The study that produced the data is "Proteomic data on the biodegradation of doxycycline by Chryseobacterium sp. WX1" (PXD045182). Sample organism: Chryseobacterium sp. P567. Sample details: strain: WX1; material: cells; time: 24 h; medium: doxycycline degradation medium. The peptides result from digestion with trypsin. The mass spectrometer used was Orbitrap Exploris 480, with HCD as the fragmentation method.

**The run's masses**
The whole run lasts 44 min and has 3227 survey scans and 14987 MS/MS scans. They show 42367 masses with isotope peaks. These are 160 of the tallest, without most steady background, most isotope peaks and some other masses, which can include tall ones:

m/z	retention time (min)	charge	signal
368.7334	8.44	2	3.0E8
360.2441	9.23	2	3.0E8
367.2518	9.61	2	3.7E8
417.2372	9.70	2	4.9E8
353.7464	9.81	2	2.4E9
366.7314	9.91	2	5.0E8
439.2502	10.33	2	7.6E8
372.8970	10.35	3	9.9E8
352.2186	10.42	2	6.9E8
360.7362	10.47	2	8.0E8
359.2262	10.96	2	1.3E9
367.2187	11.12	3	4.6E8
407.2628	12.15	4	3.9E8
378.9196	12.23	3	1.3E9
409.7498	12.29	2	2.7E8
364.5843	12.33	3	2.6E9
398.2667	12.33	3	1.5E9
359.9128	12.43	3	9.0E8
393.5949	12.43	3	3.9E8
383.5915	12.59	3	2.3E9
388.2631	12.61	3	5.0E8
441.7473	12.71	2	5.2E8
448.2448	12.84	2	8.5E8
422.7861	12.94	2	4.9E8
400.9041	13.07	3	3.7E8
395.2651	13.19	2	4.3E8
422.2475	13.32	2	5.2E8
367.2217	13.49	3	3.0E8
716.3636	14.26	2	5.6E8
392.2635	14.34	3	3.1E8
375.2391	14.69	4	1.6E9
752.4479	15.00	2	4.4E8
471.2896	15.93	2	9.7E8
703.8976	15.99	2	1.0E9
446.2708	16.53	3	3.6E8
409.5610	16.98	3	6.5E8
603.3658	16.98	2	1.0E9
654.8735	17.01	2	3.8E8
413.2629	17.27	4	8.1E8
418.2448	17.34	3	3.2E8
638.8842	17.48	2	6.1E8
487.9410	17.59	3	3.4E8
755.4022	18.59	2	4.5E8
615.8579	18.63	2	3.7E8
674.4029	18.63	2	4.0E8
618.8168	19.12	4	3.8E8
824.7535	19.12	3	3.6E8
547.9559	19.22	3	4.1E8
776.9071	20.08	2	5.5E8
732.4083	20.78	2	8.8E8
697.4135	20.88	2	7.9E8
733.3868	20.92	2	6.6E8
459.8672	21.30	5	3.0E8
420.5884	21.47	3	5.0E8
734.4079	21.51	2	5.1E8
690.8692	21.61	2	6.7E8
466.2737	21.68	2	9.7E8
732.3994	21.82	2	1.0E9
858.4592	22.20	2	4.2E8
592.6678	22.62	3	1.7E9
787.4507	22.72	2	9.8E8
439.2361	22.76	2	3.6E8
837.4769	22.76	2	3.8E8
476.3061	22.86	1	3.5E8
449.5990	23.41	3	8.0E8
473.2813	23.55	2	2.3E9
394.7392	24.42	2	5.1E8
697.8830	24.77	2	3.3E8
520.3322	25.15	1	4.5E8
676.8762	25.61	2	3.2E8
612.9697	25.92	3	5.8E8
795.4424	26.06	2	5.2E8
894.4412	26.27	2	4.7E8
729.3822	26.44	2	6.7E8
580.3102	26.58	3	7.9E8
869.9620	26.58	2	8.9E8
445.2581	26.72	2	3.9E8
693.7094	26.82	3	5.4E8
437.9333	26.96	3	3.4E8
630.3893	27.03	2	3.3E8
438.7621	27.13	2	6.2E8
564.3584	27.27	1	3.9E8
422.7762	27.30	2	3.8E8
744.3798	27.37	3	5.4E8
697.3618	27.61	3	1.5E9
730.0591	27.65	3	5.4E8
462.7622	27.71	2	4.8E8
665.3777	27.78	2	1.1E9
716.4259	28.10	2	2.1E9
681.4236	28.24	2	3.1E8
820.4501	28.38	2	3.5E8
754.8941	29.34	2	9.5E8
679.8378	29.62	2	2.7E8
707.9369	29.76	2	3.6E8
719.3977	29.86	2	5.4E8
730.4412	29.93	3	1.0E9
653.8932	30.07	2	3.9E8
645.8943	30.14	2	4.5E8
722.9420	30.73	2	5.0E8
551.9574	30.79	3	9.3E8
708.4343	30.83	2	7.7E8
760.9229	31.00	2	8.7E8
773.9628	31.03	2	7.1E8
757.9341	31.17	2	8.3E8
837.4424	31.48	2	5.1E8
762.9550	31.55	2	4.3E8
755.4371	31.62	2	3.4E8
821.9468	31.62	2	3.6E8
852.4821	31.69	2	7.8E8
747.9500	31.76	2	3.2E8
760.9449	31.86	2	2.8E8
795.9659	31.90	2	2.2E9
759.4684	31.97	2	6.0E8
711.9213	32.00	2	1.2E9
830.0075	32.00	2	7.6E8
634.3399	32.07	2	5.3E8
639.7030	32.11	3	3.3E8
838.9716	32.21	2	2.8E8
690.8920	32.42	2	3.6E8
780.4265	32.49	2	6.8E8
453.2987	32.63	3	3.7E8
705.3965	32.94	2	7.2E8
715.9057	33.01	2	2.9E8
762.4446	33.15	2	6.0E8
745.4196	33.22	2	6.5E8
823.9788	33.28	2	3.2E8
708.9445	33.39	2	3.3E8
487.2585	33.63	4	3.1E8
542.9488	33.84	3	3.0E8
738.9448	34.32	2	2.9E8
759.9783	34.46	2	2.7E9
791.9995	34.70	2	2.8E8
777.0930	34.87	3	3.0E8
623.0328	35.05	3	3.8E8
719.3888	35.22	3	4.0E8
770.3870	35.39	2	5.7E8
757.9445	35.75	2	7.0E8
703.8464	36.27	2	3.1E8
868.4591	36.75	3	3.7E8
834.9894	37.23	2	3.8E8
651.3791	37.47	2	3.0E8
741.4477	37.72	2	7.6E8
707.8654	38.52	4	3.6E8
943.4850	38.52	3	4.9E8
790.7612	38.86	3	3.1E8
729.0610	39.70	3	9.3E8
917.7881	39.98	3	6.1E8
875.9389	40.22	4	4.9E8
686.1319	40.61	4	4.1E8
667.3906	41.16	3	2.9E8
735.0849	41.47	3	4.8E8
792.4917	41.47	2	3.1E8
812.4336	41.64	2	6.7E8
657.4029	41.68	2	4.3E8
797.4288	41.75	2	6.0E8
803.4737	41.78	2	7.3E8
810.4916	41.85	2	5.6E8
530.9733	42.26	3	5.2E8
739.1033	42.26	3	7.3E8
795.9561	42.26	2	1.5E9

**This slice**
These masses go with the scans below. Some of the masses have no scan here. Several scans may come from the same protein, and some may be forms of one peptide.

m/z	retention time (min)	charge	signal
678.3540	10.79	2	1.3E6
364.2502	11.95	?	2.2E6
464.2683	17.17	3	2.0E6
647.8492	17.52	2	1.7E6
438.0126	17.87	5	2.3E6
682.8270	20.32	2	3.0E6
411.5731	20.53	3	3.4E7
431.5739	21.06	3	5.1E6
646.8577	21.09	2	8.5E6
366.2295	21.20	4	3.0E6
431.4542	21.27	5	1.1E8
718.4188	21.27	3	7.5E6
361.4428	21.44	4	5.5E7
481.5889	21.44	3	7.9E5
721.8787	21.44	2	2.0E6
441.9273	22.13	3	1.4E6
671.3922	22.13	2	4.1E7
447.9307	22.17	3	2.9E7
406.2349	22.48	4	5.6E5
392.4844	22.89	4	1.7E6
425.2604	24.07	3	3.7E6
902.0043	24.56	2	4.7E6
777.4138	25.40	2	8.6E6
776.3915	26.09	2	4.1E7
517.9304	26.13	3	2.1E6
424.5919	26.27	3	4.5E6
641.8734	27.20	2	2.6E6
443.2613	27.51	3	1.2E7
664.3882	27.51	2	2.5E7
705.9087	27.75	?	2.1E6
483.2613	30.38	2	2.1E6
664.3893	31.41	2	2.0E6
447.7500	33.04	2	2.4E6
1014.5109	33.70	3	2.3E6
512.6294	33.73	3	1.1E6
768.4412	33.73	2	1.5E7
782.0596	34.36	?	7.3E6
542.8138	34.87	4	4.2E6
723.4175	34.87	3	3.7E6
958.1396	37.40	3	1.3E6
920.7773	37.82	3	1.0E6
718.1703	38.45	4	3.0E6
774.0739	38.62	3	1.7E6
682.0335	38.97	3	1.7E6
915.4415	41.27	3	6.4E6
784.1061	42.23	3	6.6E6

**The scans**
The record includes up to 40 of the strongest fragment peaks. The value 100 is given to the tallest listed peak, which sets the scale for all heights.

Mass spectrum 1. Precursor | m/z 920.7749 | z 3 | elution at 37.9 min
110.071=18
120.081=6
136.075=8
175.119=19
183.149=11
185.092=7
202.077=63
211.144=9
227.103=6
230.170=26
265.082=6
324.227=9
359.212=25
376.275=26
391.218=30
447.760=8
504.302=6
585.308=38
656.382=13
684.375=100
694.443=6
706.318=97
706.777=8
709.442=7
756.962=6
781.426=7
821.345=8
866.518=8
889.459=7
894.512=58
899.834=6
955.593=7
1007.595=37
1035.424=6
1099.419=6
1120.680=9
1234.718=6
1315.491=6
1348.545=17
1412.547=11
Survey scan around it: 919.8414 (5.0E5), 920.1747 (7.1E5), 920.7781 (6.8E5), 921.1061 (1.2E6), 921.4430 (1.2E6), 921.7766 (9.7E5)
Best match: [TMT6plex]-EPEVPILINNPSEMM[Oxidation]DPSTMDR (50%) or [TMT6plex]-EPEVPILINNPSEM[Oxidation]MDPSTMDR (50%)
Protein: Elongation factor 4 (lepA, A0A411DS79, Chryseobacterium indologenes)
Annotated peaks (first sequence):
175.12  y1
706.32  y6
821.35  y7
1099.42  y9
1315.49  y11
1412.55  y12
706.78  y12 2+
359.21  b1
585.31  b3
684.38  b4
781.43  b5
894.51  b6
1007.60  b7
1120.68  b8
1234.72  b9
1035.42  y9-CH4SO
1348.55  y12-CH4SO
656.38  a4
866.52  a6
183.15  PI-CO internal
185.09  PS internal
211.14  PI internal
227.10  PE internal
324.23  PIL internal
230.17  cleaved tag

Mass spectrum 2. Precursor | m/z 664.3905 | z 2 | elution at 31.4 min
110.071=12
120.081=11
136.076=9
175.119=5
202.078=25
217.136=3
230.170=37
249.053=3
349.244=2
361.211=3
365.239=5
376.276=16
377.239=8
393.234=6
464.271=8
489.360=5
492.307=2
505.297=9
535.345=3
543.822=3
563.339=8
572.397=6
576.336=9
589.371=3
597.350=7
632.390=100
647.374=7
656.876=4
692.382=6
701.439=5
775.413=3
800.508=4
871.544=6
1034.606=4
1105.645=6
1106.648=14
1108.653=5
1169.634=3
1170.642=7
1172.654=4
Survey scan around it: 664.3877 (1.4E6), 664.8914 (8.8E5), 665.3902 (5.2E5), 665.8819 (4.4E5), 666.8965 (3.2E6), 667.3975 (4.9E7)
Best match: [TMT6plex]-YAVEM[Oxidation]LK[TMT6plex] (99%)
Protein: Trigger factor (EU348_05580, A0A411DK03, Chryseobacterium indologenes)
Annotated peaks:
376.28  y1
489.36  y2
393.23  b1
464.27  b2
563.34  b3
692.38  b4
572.40  y3-CH4SO
701.44  y4-CH4SO
800.51  y5-CH4SO
871.54  y6-CH4SO
365.24  a1
535.35  a3
632.39  parent-CH4SO 2+
136.08  imm(Y)
230.17  cleaved tag

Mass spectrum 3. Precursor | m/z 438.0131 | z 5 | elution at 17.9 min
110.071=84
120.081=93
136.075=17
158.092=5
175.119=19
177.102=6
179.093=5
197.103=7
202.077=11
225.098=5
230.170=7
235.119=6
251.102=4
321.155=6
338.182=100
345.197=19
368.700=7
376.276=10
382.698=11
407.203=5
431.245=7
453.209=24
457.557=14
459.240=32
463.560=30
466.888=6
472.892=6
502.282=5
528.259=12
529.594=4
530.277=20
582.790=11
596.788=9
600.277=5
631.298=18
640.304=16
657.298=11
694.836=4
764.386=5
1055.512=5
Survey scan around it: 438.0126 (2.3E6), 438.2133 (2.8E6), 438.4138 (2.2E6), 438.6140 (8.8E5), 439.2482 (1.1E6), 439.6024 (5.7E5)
Best match: [TMT6plex]-DNAPHYQHSHIGFN[Deamidated]YR (99%)
Protein: GDP-perosamine synthase (EU348_05020, A0A411DJP1, Chryseobacterium indologenes)
Annotated peaks:
175.12  y1
338.18  y2
453.21  y3
600.28  y4
657.30  y5
345.20  b1
459.24  b2
530.28  b3
764.39  b5
382.70  b5 2+
1055.51  b7
528.26  b7 2+
596.79  b8 2+
640.30  b9 2+
472.89  b10 3+
529.59  b12 3+
158.09  y1-NH3
321.16  y2-NH3
631.30  b9-H2O 2+
431.25  a2
502.28  a3
197.10  HS-CO internal
225.10  HS internal
235.12  PH internal
110.07  imm(H)
120.08  imm(F)
136.08  imm(Y)
230.17  cleaved tag

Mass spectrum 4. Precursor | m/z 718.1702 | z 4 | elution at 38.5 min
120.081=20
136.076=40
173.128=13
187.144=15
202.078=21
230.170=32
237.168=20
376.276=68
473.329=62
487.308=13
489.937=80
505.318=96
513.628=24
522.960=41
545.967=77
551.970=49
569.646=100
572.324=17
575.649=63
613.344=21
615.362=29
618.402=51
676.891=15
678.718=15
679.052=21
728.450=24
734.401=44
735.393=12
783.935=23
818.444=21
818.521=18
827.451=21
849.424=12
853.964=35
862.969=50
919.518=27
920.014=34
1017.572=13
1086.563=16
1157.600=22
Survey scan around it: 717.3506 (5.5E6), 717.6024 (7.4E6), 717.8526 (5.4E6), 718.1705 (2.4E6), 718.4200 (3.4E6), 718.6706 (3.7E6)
Best match: [TMT6plex]-K[TMT6plex]VTAQNHDDVSALLTVTLEK[TMT6plex] (99%)
Protein: Trigger factor (EU348_05580, A0A411DK03, Chryseobacterium indologenes)
Annotated peaks:
376.28  y1
505.32  y2
618.40  y3
818.52  y5
676.89  b8 2+
734.40  b9 2+
489.94  b9 3+
783.94  b10 2+
522.96  b10 3+
827.45  b11 2+
551.97  b11 3+
862.97  b12 2+
575.65  b12 3+
919.52  b13 2+
613.34  b13 3+
487.31  y2-H2O
818.44  b11-H2O 2+
853.96  b12-H2O 2+
1017.57  b15-H2O 2+
230.17  cleaved tag
920.01  b13 2+ iso1

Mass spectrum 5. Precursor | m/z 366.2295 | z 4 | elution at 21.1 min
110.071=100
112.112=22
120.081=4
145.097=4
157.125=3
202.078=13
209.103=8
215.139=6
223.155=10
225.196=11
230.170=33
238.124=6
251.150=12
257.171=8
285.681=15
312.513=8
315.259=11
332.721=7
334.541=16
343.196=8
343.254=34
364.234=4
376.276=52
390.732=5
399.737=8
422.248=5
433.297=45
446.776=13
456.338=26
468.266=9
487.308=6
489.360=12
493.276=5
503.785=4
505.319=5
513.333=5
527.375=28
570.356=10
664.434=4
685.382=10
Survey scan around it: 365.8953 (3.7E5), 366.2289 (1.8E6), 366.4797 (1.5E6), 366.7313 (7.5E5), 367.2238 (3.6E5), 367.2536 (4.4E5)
Best match: [TMT6plex]-IIAHIDHGK[TMT6plex] (99%)
Protein: Elongation factor 4 (lepA, A0A411DS79, Chryseobacterium indologenes)
Annotated peaks:
376.28  y1
433.30  y2
570.36  y3
285.68  y3 2+
685.38  y4
343.20  y4 2+
399.74  y5 2+
468.27  y6 2+
312.51  y6 3+
503.79  y7 2+
343.25  b1
456.34  b2
527.38  b3
664.43  b4
332.72  b4 2+
446.78  b6 2+
390.73  y5-H2O 2+
315.26  a1
209.10  AH internal
223.16  HI-CO internal
251.15  HI internal
110.07  imm(H)
230.17  cleaved tag

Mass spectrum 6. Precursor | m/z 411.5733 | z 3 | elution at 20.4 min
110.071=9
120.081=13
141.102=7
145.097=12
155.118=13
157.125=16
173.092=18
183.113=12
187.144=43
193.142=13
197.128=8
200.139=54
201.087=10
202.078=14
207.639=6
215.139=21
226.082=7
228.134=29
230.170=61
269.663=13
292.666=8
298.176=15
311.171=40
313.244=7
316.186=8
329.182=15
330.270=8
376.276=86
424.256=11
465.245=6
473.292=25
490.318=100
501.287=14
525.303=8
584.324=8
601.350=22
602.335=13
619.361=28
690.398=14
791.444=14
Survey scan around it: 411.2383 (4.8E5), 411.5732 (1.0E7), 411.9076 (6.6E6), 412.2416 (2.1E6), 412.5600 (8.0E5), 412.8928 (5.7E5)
Best match: NLTITAENK[TMT6plex] (99%)
Protein: Trigger factor (EU348_05580, A0A411DK03, Chryseobacterium indologenes)
Annotated peaks:
376.28  y1
490.32  y2
619.36  y3
690.40  y4
791.44  y5
228.13  b2
329.18  b3
473.29  y2-NH3
601.35  y3-H2O
602.34  y3-NH3
311.17  b3-H2O
424.26  b4-H2O
525.30  b5-H2O
200.14  a2
145.10  TA-CO internal
173.09  TA internal
187.14  LT-CO internal
197.13  LT-H2O internal
201.09  AE internal
215.14  LT internal
298.18  TIT-H2O internal
316.19  TIT internal
230.17  cleaved tag

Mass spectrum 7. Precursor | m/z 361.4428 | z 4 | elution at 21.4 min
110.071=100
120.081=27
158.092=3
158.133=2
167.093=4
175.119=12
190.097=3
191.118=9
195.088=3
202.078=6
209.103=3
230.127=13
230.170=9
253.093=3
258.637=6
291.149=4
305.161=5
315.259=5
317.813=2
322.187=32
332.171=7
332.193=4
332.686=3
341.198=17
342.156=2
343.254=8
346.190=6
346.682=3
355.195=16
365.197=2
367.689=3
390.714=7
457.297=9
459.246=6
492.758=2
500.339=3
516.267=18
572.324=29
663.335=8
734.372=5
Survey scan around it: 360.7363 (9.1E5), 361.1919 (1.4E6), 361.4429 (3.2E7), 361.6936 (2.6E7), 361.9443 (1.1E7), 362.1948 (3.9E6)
Best match: [TMT6plex]-INDHAFGHFR (99%)
Protein: inorganic diphosphatase (EU348_21660, A0A411DTH3, Chryseobacterium indologenes)
Annotated peaks:
175.12  y1
322.19  y2
459.25  y3
230.13  y3 2+
516.27  y4
258.64  y4 2+
663.34  y5
332.17  y5 2+
734.37  y6
367.69  y6 2+
291.15  y7 3+
343.25  b1
457.30  b2
572.32  b3
355.20  b4 2+
390.71  b5 2+
492.76  b7 2+
158.09  y1-NH3
305.16  y2-NH3
346.19  b4-H2O 2+
346.68  b4-NH3 2+
315.26  a1
167.09  GH-CO internal
195.09  GH internal
209.10  HA internal
253.09  DH internal
342.16  FGH internal
110.07  imm(H)
120.08  imm(F)
230.17  cleaved tag

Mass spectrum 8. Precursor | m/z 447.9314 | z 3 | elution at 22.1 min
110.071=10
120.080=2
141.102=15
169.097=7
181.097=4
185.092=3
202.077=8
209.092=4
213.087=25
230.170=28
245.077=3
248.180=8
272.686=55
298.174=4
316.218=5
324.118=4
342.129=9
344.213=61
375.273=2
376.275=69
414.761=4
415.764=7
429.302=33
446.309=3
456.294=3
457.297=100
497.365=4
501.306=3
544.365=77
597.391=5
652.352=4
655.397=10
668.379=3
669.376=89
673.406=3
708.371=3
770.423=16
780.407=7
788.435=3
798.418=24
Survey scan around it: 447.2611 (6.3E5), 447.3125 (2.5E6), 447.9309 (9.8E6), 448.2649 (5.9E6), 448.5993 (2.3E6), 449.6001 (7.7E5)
Best match: [TMT6plex]-NLPDEPAK[TMT6plex] (99%)
Protein: inorganic diphosphatase (EU348_21660, A0A411DTH3, Chryseobacterium indologenes)
Annotated peaks:
376.28  y1
544.37  y3
272.69  y3 2+
673.41  y4
788.44  y5
344.21  b1
457.30  b2
669.38  b4
798.42  b5
655.40  y4-H2O
770.42  y5-H2O
652.35  b4-NH3
780.41  b5-H2O
316.22  a1
429.30  a2
141.10  PA-CO internal
169.10  PA internal
185.09  PD-CO internal
213.09  PD internal
245.08  DE internal
324.12  PDE-H2O internal
342.13  PDE internal
230.17  cleaved tag

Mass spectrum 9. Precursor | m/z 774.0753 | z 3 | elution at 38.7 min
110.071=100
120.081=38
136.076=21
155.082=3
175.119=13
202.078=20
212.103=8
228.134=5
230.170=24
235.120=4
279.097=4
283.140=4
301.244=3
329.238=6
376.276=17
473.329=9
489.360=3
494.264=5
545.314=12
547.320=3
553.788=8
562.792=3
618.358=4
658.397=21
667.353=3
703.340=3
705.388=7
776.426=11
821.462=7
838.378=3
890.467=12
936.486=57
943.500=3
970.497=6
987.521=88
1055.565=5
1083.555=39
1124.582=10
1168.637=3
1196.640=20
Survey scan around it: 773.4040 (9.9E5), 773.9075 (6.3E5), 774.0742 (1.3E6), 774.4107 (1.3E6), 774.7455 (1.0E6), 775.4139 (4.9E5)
Best match: [TMT6plex]-VSELYDFIHPNASATATVR (99%)
Protein: Peroxiredoxin (EU348_06475, A0A411DKF8, Chryseobacterium indologenes)
Annotated peaks:
175.12  y1
547.32  y5
618.36  y6
705.39  y7
776.43  y8
890.47  y9
987.52  y10
494.26  y10 2+
1124.58  y11
562.79  y11 2+
329.24  b1
545.31  b3
658.40  b4
821.46  b5
936.49  b6
1083.56  b7
1196.64  b8
667.35  b9 2+
970.50  y10-NH3
553.79  y11-H2O 2+
301.24  a1
1055.57  a7
1168.64  a8
212.10  PN internal
235.12  HP internal
279.10  YD internal
283.14  PNA internal
110.07  imm(H)
120.08  imm(F)
136.08  imm(Y)
230.17  cleaved tag

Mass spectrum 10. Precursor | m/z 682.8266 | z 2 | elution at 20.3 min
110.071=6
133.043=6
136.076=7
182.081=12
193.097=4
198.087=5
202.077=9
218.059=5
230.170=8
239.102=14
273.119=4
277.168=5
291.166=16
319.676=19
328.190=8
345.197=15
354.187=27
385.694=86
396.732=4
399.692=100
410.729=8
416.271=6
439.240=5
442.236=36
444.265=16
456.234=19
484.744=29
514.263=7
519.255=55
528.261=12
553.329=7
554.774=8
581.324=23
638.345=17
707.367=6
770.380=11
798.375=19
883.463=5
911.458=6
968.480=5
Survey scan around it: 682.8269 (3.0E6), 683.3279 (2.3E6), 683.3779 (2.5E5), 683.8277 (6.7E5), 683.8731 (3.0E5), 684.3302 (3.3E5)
Best match: [TMT6plex]-DVHGC[Carbamidomethyl]IGSAGY (99%)
Protein: Uncharacterized protein (EU348_03080, A0A411DII8, Chryseobacterium indologenes)
Annotated peaks:
182.08  y1
239.10  y2
345.20  b1
444.27  b2
581.32  b3
638.35  b4
798.38  b5
399.69  b5 2+
911.46  b6
456.23  b6 2+
968.48  b7
484.74  b7 2+
528.26  b8 2+
519.26  b8-H2O 2+
554.77  b9-H2O 2+
416.27  a2
553.33  a3
770.38  a5
883.46  a6
218.06  GC[Carbamidomethyl] internal
273.12  GSAG internal
110.07  imm(H)
133.04  imm(C(cam))
136.08  imm(Y)
230.17  cleaved tag

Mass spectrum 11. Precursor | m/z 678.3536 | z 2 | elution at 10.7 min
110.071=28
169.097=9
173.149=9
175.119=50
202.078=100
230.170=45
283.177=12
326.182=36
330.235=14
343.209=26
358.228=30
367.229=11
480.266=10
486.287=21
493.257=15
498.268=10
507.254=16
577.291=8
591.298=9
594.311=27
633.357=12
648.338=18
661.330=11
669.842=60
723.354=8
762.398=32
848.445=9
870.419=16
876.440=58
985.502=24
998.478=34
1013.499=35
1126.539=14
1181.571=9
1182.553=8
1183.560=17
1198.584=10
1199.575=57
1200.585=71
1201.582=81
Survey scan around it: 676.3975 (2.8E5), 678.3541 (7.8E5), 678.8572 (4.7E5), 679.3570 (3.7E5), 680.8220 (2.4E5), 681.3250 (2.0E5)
Best match: [TMT6plex]-QQFENHPAR (99%)
Protein: N-acetyltransferase domain-containing protein (SAMN05421785_10983, A0A1N7Q711, Chryseobacterium gambrini)
Annotated peaks:
175.12  y1
343.21  y3
480.27  y4
594.31  y5
723.35  y6
870.42  y7
998.48  y8
358.23  b1
486.29  b2
633.36  b3
762.40  b4
876.44  b5
1013.50  b6
507.25  b6 2+
591.30  b8 2+
326.18  y3-NH3
330.24  a1
848.45  a5
985.50  a6
669.84  parent-NH3 2+
169.10  PA internal
110.07  imm(H)
230.17  cleaved tag

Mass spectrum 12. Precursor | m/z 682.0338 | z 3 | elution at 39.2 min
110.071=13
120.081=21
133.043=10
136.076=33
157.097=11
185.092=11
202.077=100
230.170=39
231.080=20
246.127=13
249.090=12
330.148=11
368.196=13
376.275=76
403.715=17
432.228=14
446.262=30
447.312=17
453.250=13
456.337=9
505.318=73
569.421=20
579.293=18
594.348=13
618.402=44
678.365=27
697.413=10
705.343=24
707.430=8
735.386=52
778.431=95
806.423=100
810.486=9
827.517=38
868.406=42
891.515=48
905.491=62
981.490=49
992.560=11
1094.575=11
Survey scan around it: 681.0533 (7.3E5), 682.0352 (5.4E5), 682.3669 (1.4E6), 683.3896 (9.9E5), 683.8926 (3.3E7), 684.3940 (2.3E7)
Best match: [TMT6plex]-SDFVGAVM[Oxidation]TLC[Carbamidomethyl]IEK[TMT6plex] (99%)
Protein: Elongation factor 4 (lepA, A0A411DS79, Chryseobacterium indologenes)
Annotated peaks:
376.28  y1
505.32  y2
618.40  y3
778.43  y4
891.52  y5
446.26  y5 2+
992.56  y6
432.23  b2
579.29  b3
678.37  b4
735.39  b5
806.42  b6
905.49  b7
157.10  VG internal
231.08  M[Oxidation]T-H2O internal
249.09  M[Oxidation]T internal
120.08  imm(F)
133.04  imm(C(cam))
230.17  cleaved tag

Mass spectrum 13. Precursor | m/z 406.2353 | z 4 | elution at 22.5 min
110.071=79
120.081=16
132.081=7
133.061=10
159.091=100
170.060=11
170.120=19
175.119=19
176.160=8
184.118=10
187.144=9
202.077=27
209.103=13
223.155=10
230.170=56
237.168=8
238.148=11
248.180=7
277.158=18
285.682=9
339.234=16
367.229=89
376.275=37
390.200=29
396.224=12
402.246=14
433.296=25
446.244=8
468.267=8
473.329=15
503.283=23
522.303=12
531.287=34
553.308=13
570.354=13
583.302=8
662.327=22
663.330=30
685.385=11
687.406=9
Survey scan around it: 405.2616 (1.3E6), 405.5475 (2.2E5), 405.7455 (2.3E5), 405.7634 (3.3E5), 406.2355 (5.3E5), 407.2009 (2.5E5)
Compared with scan 5, this peptide measures about 160.02 Da heavier. Recurring here: that scan's y1, y2, y3, y3 2+, y4 and y6 2+. Moved by the same mass: that scan's b1 to 503.28 (b2 here), b3 to 687.41 (b4 here).
Best match: [TMT6plex]-C[Carbamidomethyl]IIAHIDHGK[TMT6plex] (99%)
Protein: Elongation factor 4 (lepA, A0A411DS79, Chryseobacterium indologenes)
Annotated peaks:
376.28  y1
433.30  y2
570.35  y3
285.68  y3 2+
685.39  y4
468.27  y6 2+
390.20  b1
503.28  b2
687.41  b4
110.07  imm(H)
230.17  cleaved tag

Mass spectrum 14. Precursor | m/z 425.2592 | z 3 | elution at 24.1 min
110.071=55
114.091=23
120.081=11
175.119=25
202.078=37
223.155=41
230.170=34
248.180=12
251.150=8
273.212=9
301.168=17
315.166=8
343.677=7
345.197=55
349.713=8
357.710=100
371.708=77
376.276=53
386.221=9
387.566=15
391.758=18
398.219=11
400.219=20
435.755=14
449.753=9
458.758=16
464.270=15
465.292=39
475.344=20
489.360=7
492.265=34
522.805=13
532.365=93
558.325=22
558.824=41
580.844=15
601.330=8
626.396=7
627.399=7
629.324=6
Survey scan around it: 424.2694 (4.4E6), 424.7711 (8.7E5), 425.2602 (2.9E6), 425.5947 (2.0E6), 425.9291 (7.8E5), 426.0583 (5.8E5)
Best match: [TMT6plex]-DFHIVGK[TMT6plex] (45%) or [TMT6plex]-DFHIGVK[TMT6plex] (5%)
Protein: LytTR family DNA-binding domain-containing protein (QX233_15840, A0AAJ1R6H4, Chryseobacterium gambrini), if the peptide is right
Annotated peaks (first sequence):
376.28  y1
532.37  y3
391.76  y5 2+
465.29  y6 2+
345.20  b1
492.27  b2
629.32  b3
315.17  b3 2+
371.71  b4 2+
449.75  b6 2+
464.27  a2
601.33  a3
223.16  HI-CO internal
251.15  HI internal
398.22  FHI internal
110.07  imm(H)
120.08  imm(F)
230.17  cleaved tag

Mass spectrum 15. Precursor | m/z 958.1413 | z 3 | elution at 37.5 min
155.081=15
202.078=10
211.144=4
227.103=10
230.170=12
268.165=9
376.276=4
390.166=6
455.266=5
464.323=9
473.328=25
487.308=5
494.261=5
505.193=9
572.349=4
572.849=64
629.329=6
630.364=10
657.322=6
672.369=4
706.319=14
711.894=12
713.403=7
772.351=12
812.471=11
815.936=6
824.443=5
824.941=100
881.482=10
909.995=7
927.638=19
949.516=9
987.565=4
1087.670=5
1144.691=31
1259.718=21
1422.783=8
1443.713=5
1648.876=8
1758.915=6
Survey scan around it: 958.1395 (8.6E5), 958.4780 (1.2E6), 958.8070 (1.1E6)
Best match: [TMT6plex]-KEPEVPILINNPSEMMDPSTMDR (35%) or K[TMT6plex]EPEVPILINNPSEMMDPSTMDR (25%)
Protein: Elongation factor 4 (lepA, A0A411DS79, Chryseobacterium indologenes), if the peptide is right
Annotated peaks (first sequence):
706.32  y6
487.31  b2
713.40  b4
812.47  b5
455.27  b6 2+
230.17  cleaved tag

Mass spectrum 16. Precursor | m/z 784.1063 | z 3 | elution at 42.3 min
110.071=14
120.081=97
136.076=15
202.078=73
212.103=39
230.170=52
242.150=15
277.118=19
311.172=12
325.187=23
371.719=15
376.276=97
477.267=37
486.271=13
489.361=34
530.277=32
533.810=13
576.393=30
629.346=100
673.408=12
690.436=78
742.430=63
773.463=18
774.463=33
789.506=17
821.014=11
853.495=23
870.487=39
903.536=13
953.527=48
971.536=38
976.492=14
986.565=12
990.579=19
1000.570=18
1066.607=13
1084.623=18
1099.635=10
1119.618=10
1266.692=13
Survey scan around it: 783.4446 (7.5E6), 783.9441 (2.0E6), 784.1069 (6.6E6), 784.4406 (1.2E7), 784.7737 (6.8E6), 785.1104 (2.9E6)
Best match: [TMT6plex]-DNAVLQTIFESNVNSIK[TMT6plex] (99%)
Protein: Toxic anion resistance protein (EU348_14695, A0A411DU48, Chryseobacterium indologenes)
Annotated peaks:
376.28  y1
489.36  y2
576.39  y3
690.44  y4
789.51  y5
990.58  y7
1119.62  y8
1266.69  y9
530.28  b3
629.35  b4
742.43  b5
870.49  b6
971.54  b7
1084.62  b8
673.41  y4-NH3
953.53  b7-H2O
1066.61  b8-H2O
242.15  LQ internal
277.12  FE internal
120.08  imm(F)
230.17  cleaved tag

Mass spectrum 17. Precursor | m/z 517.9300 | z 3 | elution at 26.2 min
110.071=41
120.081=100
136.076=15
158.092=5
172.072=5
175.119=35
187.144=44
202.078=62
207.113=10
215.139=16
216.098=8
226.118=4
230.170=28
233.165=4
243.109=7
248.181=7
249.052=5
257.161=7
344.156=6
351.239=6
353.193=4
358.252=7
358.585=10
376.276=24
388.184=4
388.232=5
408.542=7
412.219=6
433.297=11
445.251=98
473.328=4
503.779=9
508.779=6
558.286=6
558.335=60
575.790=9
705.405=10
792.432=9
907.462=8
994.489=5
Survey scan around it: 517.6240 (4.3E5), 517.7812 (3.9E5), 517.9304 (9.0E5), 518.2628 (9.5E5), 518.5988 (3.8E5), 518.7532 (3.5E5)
Best match: TLTNQSDSFLGNVR (99%)
Protein: Toxic anion resistance protein (EU348_14695, A0A411DU48, Chryseobacterium indologenes)
Annotated peaks:
175.12  y1
388.23  y3
445.25  y4
558.34  y5
705.41  y6
792.43  y7
907.46  y8
994.49  y9
215.14  b2
558.29  b5
158.09  y1-NH3
257.16  y2-NH3
412.22  b4-H2O
187.14  a2
172.07  GN internal
216.10  TN internal
243.11  NQ internal
344.16  TNQ internal
120.08  imm(F)

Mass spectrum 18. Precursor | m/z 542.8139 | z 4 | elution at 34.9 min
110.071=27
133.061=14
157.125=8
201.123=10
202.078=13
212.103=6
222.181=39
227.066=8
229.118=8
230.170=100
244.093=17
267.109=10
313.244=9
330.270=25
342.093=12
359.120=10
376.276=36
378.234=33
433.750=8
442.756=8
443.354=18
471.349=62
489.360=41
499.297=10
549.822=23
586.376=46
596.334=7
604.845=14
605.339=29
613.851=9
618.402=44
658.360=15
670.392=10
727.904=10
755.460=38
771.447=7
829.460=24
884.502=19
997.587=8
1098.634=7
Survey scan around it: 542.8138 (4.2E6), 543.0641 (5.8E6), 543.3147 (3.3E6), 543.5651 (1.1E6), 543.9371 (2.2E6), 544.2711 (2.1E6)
Best match: K[TMT6plex]LDQDLQTLEHELK[TMT6plex] (98%)
Protein: Toxic anion resistance protein (EU348_14695, A0A411DU48, Chryseobacterium indologenes)
Annotated peaks:
376.28  y1
489.36  y2
618.40  y3
755.46  y4
378.23  y4 2+
884.50  y5
442.76  y5 2+
997.59  y6
499.30  y6 2+
1098.63  y7
549.82  y7 2+
613.85  y8 2+
670.39  y9 2+
727.90  y10 2+
471.35  b2
586.38  b3
829.46  b5
433.75  y5-H2O 2+
604.85  y8-H2O 2+
605.34  y8-NH3 2+
330.27  a1
443.35  a2
201.12  LD-CO internal
229.12  LD internal
244.09  DQ internal
267.11  EH internal
359.12  DQD internal
110.07  imm(H)
230.17  cleaved tag

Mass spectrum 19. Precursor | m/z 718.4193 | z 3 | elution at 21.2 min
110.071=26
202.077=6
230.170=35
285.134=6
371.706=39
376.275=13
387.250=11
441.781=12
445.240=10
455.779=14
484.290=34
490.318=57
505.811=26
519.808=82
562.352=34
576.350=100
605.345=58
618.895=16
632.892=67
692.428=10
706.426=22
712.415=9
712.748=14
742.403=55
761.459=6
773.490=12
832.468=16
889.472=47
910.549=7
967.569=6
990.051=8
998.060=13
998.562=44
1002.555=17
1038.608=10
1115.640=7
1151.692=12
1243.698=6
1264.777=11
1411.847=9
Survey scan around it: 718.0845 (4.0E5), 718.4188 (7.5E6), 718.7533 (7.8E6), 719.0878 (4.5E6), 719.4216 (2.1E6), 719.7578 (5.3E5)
Best match: [TMT6plex]-K[TMT6plex]GEHGALLFHDNK[TMT6plex] (99%)
Protein: Sugar kinase (EU348_16525, A0A411DQR2, Chryseobacterium indologenes)
Annotated peaks:
376.28  y1
490.32  y2
605.35  y3
742.40  y4
371.71  y4 2+
889.47  y5
445.24  y5 2+
1002.56  y6
1115.64  y7
1243.70  y9
773.49  b3
387.25  b3 2+
910.55  b4
455.78  b4 2+
967.57  b5
484.29  b5 2+
1038.61  b6
519.81  b6 2+
1151.69  b7
576.35  b7 2+
1264.78  b8
632.89  b8 2+
1411.85  b9
706.43  b9 2+
832.47  b11 2+
712.42  parent-H2O 3+
712.75  parent-NH3 3+
285.13  FH internal
110.07  imm(H)
230.17  cleaved tag

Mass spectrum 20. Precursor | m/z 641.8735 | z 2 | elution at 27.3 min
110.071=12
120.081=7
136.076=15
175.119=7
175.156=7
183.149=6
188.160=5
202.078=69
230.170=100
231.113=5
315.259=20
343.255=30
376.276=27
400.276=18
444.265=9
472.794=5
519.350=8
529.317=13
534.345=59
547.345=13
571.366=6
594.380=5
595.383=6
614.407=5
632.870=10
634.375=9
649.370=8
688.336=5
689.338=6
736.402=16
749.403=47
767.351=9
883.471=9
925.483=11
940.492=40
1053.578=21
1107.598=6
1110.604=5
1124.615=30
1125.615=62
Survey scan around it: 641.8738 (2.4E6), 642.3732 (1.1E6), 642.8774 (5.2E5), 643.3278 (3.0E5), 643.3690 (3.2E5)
Best match: [TMT6plex]-LGFSDGTK[TMT6plex] (99%)
Protein: Phosphoenolpyruvate carboxylase (EG352_00260, A0AAD0YS08, Chryseobacterium indologenes)
Annotated peaks:
376.28  y1
534.35  y3
649.37  y4
736.40  y5
883.47  y6
940.49  y7
343.26  b1
400.28  b2
547.35  b3
634.38  b4
749.40  b5
315.26  a1
519.35  a3
632.87  parent-H2O 2+
120.08  imm(F)
230.17  cleaved tag

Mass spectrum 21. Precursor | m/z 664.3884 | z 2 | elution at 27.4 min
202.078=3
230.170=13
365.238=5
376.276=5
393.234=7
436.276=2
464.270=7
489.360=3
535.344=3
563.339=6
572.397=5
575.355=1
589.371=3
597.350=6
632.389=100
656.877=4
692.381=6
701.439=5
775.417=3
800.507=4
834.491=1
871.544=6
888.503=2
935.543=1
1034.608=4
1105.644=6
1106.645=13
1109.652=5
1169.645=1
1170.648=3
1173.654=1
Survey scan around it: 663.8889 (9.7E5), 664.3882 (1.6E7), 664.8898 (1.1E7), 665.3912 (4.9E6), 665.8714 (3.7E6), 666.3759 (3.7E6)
Same precursor as scan 2, but 4 min earlier. Recurring here: that scan's b1, b2, b3, b4, y1 and y2.
Best match: [TMT6plex]-YAVEM[Oxidation]LK[TMT6plex] (99%)
Protein: Trigger factor (EU348_05580, A0A411DK03, Chryseobacterium indologenes)
Annotated peaks:
376.28  y1
489.36  y2
935.54  y6
393.23  b1
464.27  b2
563.34  b3
692.38  b4
572.40  y3-CH4SO
701.44  y4-CH4SO
800.51  y5-CH4SO
871.54  y6-CH4SO
775.42  b5-CH4SO
888.50  b6-CH4SO
365.24  a1
436.28  a2
535.34  a3
632.39  parent-CH4SO 2+
230.17  cleaved tag

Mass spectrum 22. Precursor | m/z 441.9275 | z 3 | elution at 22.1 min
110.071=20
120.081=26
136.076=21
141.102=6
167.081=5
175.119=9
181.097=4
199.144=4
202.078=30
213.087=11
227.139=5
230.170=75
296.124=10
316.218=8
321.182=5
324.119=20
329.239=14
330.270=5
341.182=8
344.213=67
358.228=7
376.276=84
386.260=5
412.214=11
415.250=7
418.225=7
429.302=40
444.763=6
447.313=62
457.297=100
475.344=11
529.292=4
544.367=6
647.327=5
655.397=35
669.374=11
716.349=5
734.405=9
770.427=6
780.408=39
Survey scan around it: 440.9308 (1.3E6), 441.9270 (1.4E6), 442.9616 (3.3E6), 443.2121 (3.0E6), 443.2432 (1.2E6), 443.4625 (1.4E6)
Against scan 8, the neutral mass is about 18.01 Da lighter. The peaks in common include scan 8's b1, b2, b4, y1 and y3. Moved by the same mass: scan 8's b5 to 780.41, y4 to 655.40, y5 to 770.43.
Best match: [TMT6plex]-NLPDE[Dehydrated]PAK[TMT6plex] (75%) or [TMT6plex]-NLPD[Dehydrated]EPAK[TMT6plex] (10%)
Protein: inorganic diphosphatase (EU348_21660, A0A411DTH3, Chryseobacterium indologenes)
Annotated peaks (first sequence):
376.28  y1
447.31  y2
544.37  y3
655.40  y4
770.43  y5
344.21  b1
457.30  b2
669.37  b4
780.41  b5
316.22  a1
429.30  a2
213.09  PD internal
324.12  PDE[Dehydrated] internal
230.17  cleaved tag

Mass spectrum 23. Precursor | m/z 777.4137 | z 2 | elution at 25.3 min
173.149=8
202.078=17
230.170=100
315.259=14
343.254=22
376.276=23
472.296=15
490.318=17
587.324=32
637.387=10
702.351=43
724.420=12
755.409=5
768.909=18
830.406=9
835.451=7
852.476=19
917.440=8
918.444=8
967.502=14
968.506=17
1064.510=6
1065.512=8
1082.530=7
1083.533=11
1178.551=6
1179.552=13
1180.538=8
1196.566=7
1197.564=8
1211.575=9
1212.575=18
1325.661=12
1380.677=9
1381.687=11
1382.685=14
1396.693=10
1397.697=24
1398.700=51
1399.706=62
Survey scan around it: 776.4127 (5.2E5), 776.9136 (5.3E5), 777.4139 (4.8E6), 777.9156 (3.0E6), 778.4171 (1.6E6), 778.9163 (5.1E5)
Best match: [TMT6plex]-LEDDQSFNK[TMT6plex] (99%)
Protein: Uncharacterized protein (EU348_09870, A0A411DM77, Chryseobacterium indologenes)
Annotated peaks:
376.28  y1
490.32  y2
637.39  y3
724.42  y4
852.48  y5
967.50  y6
1082.53  y7
1211.58  y8
343.25  b1
472.30  b2
587.32  b3
702.35  b4
830.41  b5
917.44  b6
1064.51  b7
1178.55  b8
835.45  y5-NH3
1065.51  y7-NH3
315.26  a1
230.17  cleaved tag
918.44  b6 iso1
968.51  y6 iso1

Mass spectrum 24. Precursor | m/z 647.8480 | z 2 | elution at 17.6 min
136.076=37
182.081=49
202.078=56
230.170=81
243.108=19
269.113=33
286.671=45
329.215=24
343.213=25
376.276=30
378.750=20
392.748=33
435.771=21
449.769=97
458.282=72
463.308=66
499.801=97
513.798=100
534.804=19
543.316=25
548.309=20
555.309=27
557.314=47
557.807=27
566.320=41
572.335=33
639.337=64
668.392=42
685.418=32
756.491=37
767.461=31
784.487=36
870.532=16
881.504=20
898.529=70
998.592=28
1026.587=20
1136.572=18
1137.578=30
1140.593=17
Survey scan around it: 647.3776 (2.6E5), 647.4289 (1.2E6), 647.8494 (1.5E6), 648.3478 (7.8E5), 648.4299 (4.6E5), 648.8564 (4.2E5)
Best match: [TMT6plex]-RGEIVNQSY (99%)
Protein: Elongation factor 4 (lepA, A0A411DS79, Chryseobacterium indologenes)
Annotated peaks:
182.08  y1
269.11  y2
572.34  b3
685.42  b4
343.21  b4 2+
784.49  b5
392.75  b5 2+
898.53  b6
449.77  b6 2+
1026.59  b7
513.80  b7 2+
557.31  b8 2+
555.31  b3-NH3
668.39  b4-NH3
767.46  b5-NH3
881.50  b6-NH3
548.31  b8-H2O 2+
756.49  a5
870.53  a6
998.59  a7
639.34  parent-NH3 2+
243.11  NQ internal
136.08  imm(Y)
230.17  cleaved tag

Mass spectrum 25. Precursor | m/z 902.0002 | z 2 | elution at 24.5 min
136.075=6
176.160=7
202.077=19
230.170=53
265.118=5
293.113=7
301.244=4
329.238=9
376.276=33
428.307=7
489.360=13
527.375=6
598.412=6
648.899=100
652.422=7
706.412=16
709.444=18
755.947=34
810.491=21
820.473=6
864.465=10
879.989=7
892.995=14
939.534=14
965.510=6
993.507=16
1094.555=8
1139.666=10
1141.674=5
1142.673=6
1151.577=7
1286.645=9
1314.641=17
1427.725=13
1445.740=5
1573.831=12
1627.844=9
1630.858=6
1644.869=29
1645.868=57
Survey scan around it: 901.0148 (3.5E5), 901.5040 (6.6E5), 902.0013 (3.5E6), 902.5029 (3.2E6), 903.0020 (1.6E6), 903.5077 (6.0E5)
Best match: YEVDK[TMT6plex]ETGYLK[TMT6plex] (99%)
Protein: inorganic diphosphatase (EU348_21660, A0A411DTH3, Chryseobacterium indologenes)
Annotated peaks:
376.28  y1
489.36  y2
652.42  y3
709.44  y4
810.49  y5
939.53  y6
648.90  y7 2+
706.41  y8 2+
755.95  y9 2+
820.47  y10 2+
293.11  b2
864.47  b5
993.51  b6
1094.56  b7
1151.58  b8
1314.64  b9
1427.73  b10
265.12  a2
965.51  a6
1286.65  a9
893.00  parent-H2O 2+
136.08  imm(Y)
230.17  cleaved tag

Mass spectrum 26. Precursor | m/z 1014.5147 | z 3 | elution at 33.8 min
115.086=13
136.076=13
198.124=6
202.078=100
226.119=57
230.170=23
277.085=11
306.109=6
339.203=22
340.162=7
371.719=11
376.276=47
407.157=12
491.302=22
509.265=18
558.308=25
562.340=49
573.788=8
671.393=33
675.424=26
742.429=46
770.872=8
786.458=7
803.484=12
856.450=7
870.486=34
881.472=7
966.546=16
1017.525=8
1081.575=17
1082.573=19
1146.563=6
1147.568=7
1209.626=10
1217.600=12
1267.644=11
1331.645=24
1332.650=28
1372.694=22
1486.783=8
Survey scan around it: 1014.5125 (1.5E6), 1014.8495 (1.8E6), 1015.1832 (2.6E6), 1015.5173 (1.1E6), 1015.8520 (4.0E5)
Best match: [TMT6plex]-AAGELAQM[Oxidation]EANPQIYQDYQIADK[TMT6plex] (99%)
Protein: Toxic anion resistance protein (EU348_14695, A0A411DU48, Chryseobacterium indologenes)
Annotated peaks:
376.28  y1
491.30  y2
562.34  y3
675.42  y4
803.48  y5
966.55  y6
1081.58  y7
1209.63  y8
1372.69  y9
558.31  b4
671.39  b5
742.43  b6
870.49  b7
1017.53  b8
1146.56  b9
1217.60  b10
1331.65  b11
786.46  y5-NH3
1082.57  b9-CH4SO
1267.64  b11-CH4SO
198.12  PQ-CO internal
226.12  PQ internal
277.09  M[Oxidation]E internal
339.20  PQI internal
340.16  NPQ internal
407.16  YQD internal
136.08  imm(Y)
230.17  cleaved tag
1147.57  b9 iso1
1332.65  b11 iso1

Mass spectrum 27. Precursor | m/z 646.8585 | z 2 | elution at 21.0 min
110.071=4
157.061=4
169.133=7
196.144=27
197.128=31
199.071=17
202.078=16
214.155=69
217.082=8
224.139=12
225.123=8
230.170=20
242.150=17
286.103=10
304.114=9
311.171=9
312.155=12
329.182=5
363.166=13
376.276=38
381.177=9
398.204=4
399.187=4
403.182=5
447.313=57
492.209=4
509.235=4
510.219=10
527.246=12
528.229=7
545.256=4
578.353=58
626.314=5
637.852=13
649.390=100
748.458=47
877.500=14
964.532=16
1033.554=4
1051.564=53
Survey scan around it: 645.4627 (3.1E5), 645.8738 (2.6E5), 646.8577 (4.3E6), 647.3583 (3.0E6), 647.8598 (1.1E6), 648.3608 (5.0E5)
Best match: QISSEVAMAK[TMT6plex] (99%)
Protein: Trigger factor (EU348_05580, A0A411DK03, Chryseobacterium indologenes)
Annotated peaks:
376.28  y1
447.31  y2
578.35  y3
649.39  y4
748.46  y5
877.50  y6
964.53  y7
1051.56  y8
242.15  b2
329.18  b3
545.26  b5
1033.55  y8-H2O
224.14  b2-H2O
225.12  b2-NH3
311.17  b3-H2O
312.16  b3-NH3
398.20  b4-H2O
399.19  b4-NH3
527.25  b5-H2O
528.23  b5-NH3
626.31  b6-H2O
214.16  a2
637.85  parent-H2O 2+
199.07  SE-H2O internal
217.08  SE internal
286.10  SSE-H2O internal
304.11  SSE internal
403.18  SSEV internal
230.17  cleaved tag

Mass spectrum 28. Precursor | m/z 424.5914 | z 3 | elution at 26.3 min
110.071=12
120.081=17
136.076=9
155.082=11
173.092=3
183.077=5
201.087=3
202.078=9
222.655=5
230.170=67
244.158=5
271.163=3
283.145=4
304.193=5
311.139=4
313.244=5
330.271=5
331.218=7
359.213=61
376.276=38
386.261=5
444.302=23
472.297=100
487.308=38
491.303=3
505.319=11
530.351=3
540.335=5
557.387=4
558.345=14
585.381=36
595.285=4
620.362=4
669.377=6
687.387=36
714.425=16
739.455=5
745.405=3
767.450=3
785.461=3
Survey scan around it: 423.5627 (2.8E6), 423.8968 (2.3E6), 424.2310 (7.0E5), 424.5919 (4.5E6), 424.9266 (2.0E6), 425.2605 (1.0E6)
Best match: [TMT6plex]-EILEAE[Dehydrated]K[TMT6plex] (90%)
Protein: Trigger factor (EU348_05580, A0A411DK03, Chryseobacterium indologenes)
Annotated peaks:
376.28  y1
487.31  y2
244.16  y2 2+
558.35  y3
687.39  y4
359.21  b1
472.30  b2
585.38  b3
714.43  b4
785.46  b5
540.34  y3-H2O
271.16  y3-NH3 2+
669.38  y4-H2O
767.45  b5-H2O
331.22  a1
444.30  a2
557.39  a3
155.08  AE[Dehydrated]-CO internal
173.09  EA-CO internal
183.08  AE[Dehydrated] internal
201.09  EA internal
230.17  cleaved tag

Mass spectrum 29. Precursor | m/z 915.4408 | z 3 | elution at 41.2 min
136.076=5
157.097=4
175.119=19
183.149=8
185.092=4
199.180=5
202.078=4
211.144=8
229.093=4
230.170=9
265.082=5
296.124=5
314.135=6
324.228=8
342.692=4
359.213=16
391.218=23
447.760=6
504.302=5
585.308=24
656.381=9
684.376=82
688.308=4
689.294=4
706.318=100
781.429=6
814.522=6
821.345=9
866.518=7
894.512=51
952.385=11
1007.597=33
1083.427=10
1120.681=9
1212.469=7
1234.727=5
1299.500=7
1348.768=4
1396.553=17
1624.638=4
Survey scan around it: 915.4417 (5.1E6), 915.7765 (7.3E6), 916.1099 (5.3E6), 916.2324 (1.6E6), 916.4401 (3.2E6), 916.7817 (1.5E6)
Best match: [TMT6plex]-EPEVPILINNPSEMMDPSTMDR (99%)
Protein: Elongation factor 4 (lepA, A0A411DS79, Chryseobacterium indologenes)
Annotated peaks:
175.12  y1
706.32  y6
821.35  y7
952.39  y8
1083.43  y9
1212.47  y10
1299.50  y11
1396.55  y12
1624.64  y14
359.21  b1
585.31  b3
684.38  b4
781.43  b5
894.51  b6
1007.60  b7
1120.68  b8
1234.73  b9
1348.77  b10
688.31  y6-H2O
689.29  y6-NH3
656.38  a4
866.52  a6
157.10  PS-CO internal
183.15  PI-CO internal
185.09  PS internal
211.14  PI internal
229.09  NN internal
296.12  PSE-H2O internal
314.14  PSE internal
324.23  PIL internal
230.17  cleaved tag

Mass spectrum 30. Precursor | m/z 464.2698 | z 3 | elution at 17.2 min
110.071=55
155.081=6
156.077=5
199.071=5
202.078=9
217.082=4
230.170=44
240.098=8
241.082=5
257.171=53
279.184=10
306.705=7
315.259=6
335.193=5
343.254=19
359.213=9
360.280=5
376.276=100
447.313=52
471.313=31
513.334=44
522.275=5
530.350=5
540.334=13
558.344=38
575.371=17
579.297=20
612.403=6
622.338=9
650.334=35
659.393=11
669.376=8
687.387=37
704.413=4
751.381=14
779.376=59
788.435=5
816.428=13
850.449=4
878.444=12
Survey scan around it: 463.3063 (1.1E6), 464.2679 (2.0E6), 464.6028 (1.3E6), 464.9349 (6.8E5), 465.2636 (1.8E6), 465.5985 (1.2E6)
Best match: [TMT6plex]-IQSEEQAK[TMT6plex] (99%)
Protein: Trigger factor (EU348_05580, A0A411DK03, Chryseobacterium indologenes)
Annotated peaks:
376.28  y1
447.31  y2
575.37  y3
704.41  y4
343.25  b1
471.31  b2
558.34  b3
687.39  b4
816.43  b5
540.33  b3-H2O
669.38  b4-H2O
315.26  a1
530.35  a3
659.39  a4
788.44  a5
199.07  SE-H2O internal
217.08  SE internal
230.17  cleaved tag

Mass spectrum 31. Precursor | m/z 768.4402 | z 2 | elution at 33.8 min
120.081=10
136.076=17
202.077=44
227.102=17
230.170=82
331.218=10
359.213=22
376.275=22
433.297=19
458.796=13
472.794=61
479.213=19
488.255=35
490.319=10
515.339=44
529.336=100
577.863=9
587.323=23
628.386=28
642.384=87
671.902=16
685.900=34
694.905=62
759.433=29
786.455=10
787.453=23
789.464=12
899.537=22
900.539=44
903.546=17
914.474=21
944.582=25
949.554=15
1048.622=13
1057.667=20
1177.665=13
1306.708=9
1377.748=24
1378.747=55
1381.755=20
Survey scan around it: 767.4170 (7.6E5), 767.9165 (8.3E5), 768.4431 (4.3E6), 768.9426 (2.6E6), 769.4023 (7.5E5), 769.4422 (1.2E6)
Best match: [TMT6plex]-EEVK[TMT6plex]LPESF (99%)
Protein: Trigger factor (EU348_05580, A0A411DK03, Chryseobacterium indologenes)
Annotated peaks:
479.21  y4
949.55  y6
1048.62  y7
1177.67  y8
359.21  b1
488.26  b2
587.32  b3
944.58  b4
472.79  b4 2+
1057.67  b5
529.34  b5 2+
577.86  b6 2+
642.38  b7 2+
685.90  b8 2+
331.22  a1
759.43  parent-H2O 2+
227.10  PE internal
120.08  imm(F)
230.17  cleaved tag

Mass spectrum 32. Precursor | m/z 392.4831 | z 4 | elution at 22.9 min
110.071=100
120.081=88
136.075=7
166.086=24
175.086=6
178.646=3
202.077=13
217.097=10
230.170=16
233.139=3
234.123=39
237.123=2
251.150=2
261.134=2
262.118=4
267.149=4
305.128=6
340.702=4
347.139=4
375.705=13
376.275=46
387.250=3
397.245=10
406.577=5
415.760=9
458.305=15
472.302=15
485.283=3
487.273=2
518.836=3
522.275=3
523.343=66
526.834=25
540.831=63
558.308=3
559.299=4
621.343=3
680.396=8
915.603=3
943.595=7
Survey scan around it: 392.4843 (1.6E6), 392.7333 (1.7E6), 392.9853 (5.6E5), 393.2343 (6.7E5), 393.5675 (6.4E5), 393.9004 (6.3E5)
Best match: [TMT6plex]-K[TMT6plex]GEGIHHLAF (99%)
Protein: Methylmalonyl-CoA epimerase (mce, A0A411DPK9, Chryseobacterium indologenes)
Annotated peaks:
166.09  y1
237.12  y2
387.25  b3 2+
415.76  b4 2+
943.60  b5
472.30  b5 2+
540.83  b6 2+
406.58  b7 3+
915.60  a5
251.15  IH internal
110.07  imm(H)
120.08  imm(F)
230.17  cleaved tag

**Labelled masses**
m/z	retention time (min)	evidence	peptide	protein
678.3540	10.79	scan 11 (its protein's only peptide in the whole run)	[TMT6plex]-QQFENHPAR	N-acetyltransferase domain-containing protein (A0A1N7Q711) (rests on one peptide)
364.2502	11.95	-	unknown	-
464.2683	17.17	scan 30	[TMT6plex]-IQSEEQAK[TMT6plex]	Trigger factor (A0A411DK03)
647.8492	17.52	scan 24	[TMT6plex]-RGEIVNQSY	lepA
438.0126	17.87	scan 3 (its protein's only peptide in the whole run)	[TMT6plex]-DNAPHYQHSHIGFN[Deamidated]YR	GDP-perosamine synthase (A0A411DJP1) (rests on one peptide)
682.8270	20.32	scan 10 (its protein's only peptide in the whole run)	[TMT6plex]-DVHGC[Carbamidomethyl]IGSAGY	Uncharacterized protein (A0A411DII8) (rests on one peptide)
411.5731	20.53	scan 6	NLTITAENK[TMT6plex]	Trigger factor (A0A411DK03)
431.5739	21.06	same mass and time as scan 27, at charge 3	QISSEVAMAK[TMT6plex]	Trigger factor (A0A411DK03)
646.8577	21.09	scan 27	QISSEVAMAK[TMT6plex]	Trigger factor (A0A411DK03)
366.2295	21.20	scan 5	[TMT6plex]-IIAHIDHGK[TMT6plex]	lepA
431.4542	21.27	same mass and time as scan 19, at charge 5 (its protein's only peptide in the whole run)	[TMT6plex]-K[TMT6plex]GEHGALLFHDNK[TMT6plex]	Sugar kinase (A0A411DQR2) (rests on one peptide)
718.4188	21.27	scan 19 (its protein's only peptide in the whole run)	[TMT6plex]-K[TMT6plex]GEHGALLFHDNK[TMT6plex]	Sugar kinase (A0A411DQR2) (rests on one peptide)
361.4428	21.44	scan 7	[TMT6plex]-INDHAFGHFR	inorganic diphosphatase (A0A411DTH3)
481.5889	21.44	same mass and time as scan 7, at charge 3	[TMT6plex]-INDHAFGHFR	inorganic diphosphatase (A0A411DTH3)
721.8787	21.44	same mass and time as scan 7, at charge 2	[TMT6plex]-INDHAFGHFR	inorganic diphosphatase (A0A411DTH3)
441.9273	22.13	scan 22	[TMT6plex]-NLPDE[Dehydrated]PAK[TMT6plex] (site uncertain)	inorganic diphosphatase (A0A411DTH3)
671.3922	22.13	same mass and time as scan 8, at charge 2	[TMT6plex]-NLPDEPAK[TMT6plex]	inorganic diphosphatase (A0A411DTH3)
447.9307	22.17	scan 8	[TMT6plex]-NLPDEPAK[TMT6plex]	inorganic diphosphatase (A0A411DTH3)
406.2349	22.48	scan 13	[TMT6plex]-C[Carbamidomethyl]IIAHIDHGK[TMT6plex]	lepA
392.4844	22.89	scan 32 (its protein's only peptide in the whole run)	[TMT6plex]-K[TMT6plex]GEGIHHLAF	mce (rests on one peptide)
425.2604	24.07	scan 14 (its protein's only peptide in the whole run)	[TMT6plex]-DFHIVGK[TMT6plex] (only a guess)	LytTR family DNA-binding domain-containing protein (A0AAJ1R6H4), if the peptide is right (rests on one peptide)
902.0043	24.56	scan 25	YEVDK[TMT6plex]ETGYLK[TMT6plex]	inorganic diphosphatase (A0A411DTH3)
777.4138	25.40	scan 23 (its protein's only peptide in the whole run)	[TMT6plex]-LEDDQSFNK[TMT6plex]	Uncharacterized protein (A0A411DM77) (rests on one peptide)
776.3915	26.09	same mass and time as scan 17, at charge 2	TLTNQSDSFLGNVR	Toxic anion resistance protein (A0A411DU48)
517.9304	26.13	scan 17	TLTNQSDSFLGNVR	Toxic anion resistance protein (A0A411DU48)
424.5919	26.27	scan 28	[TMT6plex]-EILEAE[Dehydrated]K[TMT6plex]	Trigger factor (A0A411DK03)
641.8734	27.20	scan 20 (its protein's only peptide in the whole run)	[TMT6plex]-LGFSDGTK[TMT6plex]	Phosphoenolpyruvate carboxylase (A0AAD0YS08) (rests on one peptide)
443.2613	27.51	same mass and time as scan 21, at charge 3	[TMT6plex]-YAVEM[Oxidation]LK[TMT6plex]	Trigger factor (A0A411DK03)
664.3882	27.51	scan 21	[TMT6plex]-YAVEM[Oxidation]LK[TMT6plex]	Trigger factor (A0A411DK03)
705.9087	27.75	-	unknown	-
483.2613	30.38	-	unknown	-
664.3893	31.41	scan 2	[TMT6plex]-YAVEM[Oxidation]LK[TMT6plex]	Trigger factor (A0A411DK03)
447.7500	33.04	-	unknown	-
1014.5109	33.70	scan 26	[TMT6plex]-AAGELAQM[Oxidation]EANPQIYQDYQIADK[TMT6plex]	Toxic anion resistance protein (A0A411DU48)
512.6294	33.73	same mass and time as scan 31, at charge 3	[TMT6plex]-EEVK[TMT6plex]LPESF	Trigger factor (A0A411DK03)
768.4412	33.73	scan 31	[TMT6plex]-EEVK[TMT6plex]LPESF	Trigger factor (A0A411DK03)
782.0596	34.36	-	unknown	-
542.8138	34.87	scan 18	K[TMT6plex]LDQDLQTLEHELK[TMT6plex]	Toxic anion resistance protein (A0A411DU48)
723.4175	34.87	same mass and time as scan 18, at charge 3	K[TMT6plex]LDQDLQTLEHELK[TMT6plex]	Toxic anion resistance protein (A0A411DU48)
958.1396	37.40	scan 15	[TMT6plex]-KEPEVPILINNPSEMMDPSTMDR (only a guess)	lepA, if the peptide is right
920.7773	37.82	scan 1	[TMT6plex]-EPEVPILINNPSEMM[Oxidation]DPSTMDR (site uncertain)	lepA
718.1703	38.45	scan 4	[TMT6plex]-K[TMT6plex]VTAQNHDDVSALLTVTLEK[TMT6plex]	Trigger factor (A0A411DK03)
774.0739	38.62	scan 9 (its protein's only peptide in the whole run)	[TMT6plex]-VSELYDFIHPNASATATVR	Peroxiredoxin (A0A411DKF8) (rests on one peptide)
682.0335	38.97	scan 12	[TMT6plex]-SDFVGAVM[Oxidation]TLC[Carbamidomethyl]IEK[TMT6plex]	lepA
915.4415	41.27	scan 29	[TMT6plex]-EPEVPILINNPSEMMDPSTMDR	lepA
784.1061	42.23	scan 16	[TMT6plex]-DNAVLQTIFESNVNSIK[TMT6plex]	Toxic anion resistance protein (A0A411DU48)

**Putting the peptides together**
- Scans 1, 5, 12, 13, 24 and 29: 5 peptides of Elongation factor 4 (lepA, A0A411DS79, Chryseobacterium indologenes). These scans cover residues 8-17, 378-399 and 413-435 of its 598 residues. Scan 15 may belong here too.
- Scans 2, 4, 6, 21, 27, 28, 30 and 31: 7 peptides of Trigger factor (EU348_05580, A0A411DK03, Chryseobacterium indologenes). These scans cover residues 2-21, 186-194, 308-316, 328-342, 395-401 and 408-417 of its 444 residues.
- Scans 7, 8, 22 and 25: 3 peptides of inorganic diphosphatase (EU348_21660, A0A411DTH3, Chryseobacterium indologenes). These scans cover residues 37-47, 136-145 and 167-174 of its 203 residues.
- Scans 16, 17, 18 and 26: 4 peptides of Toxic anion resistance protein (EU348_14695, A0A411DU48, Chryseobacterium indologenes). These scans cover residues 63-76, 155-171, 187-209 and 348-361 of its 366 residues.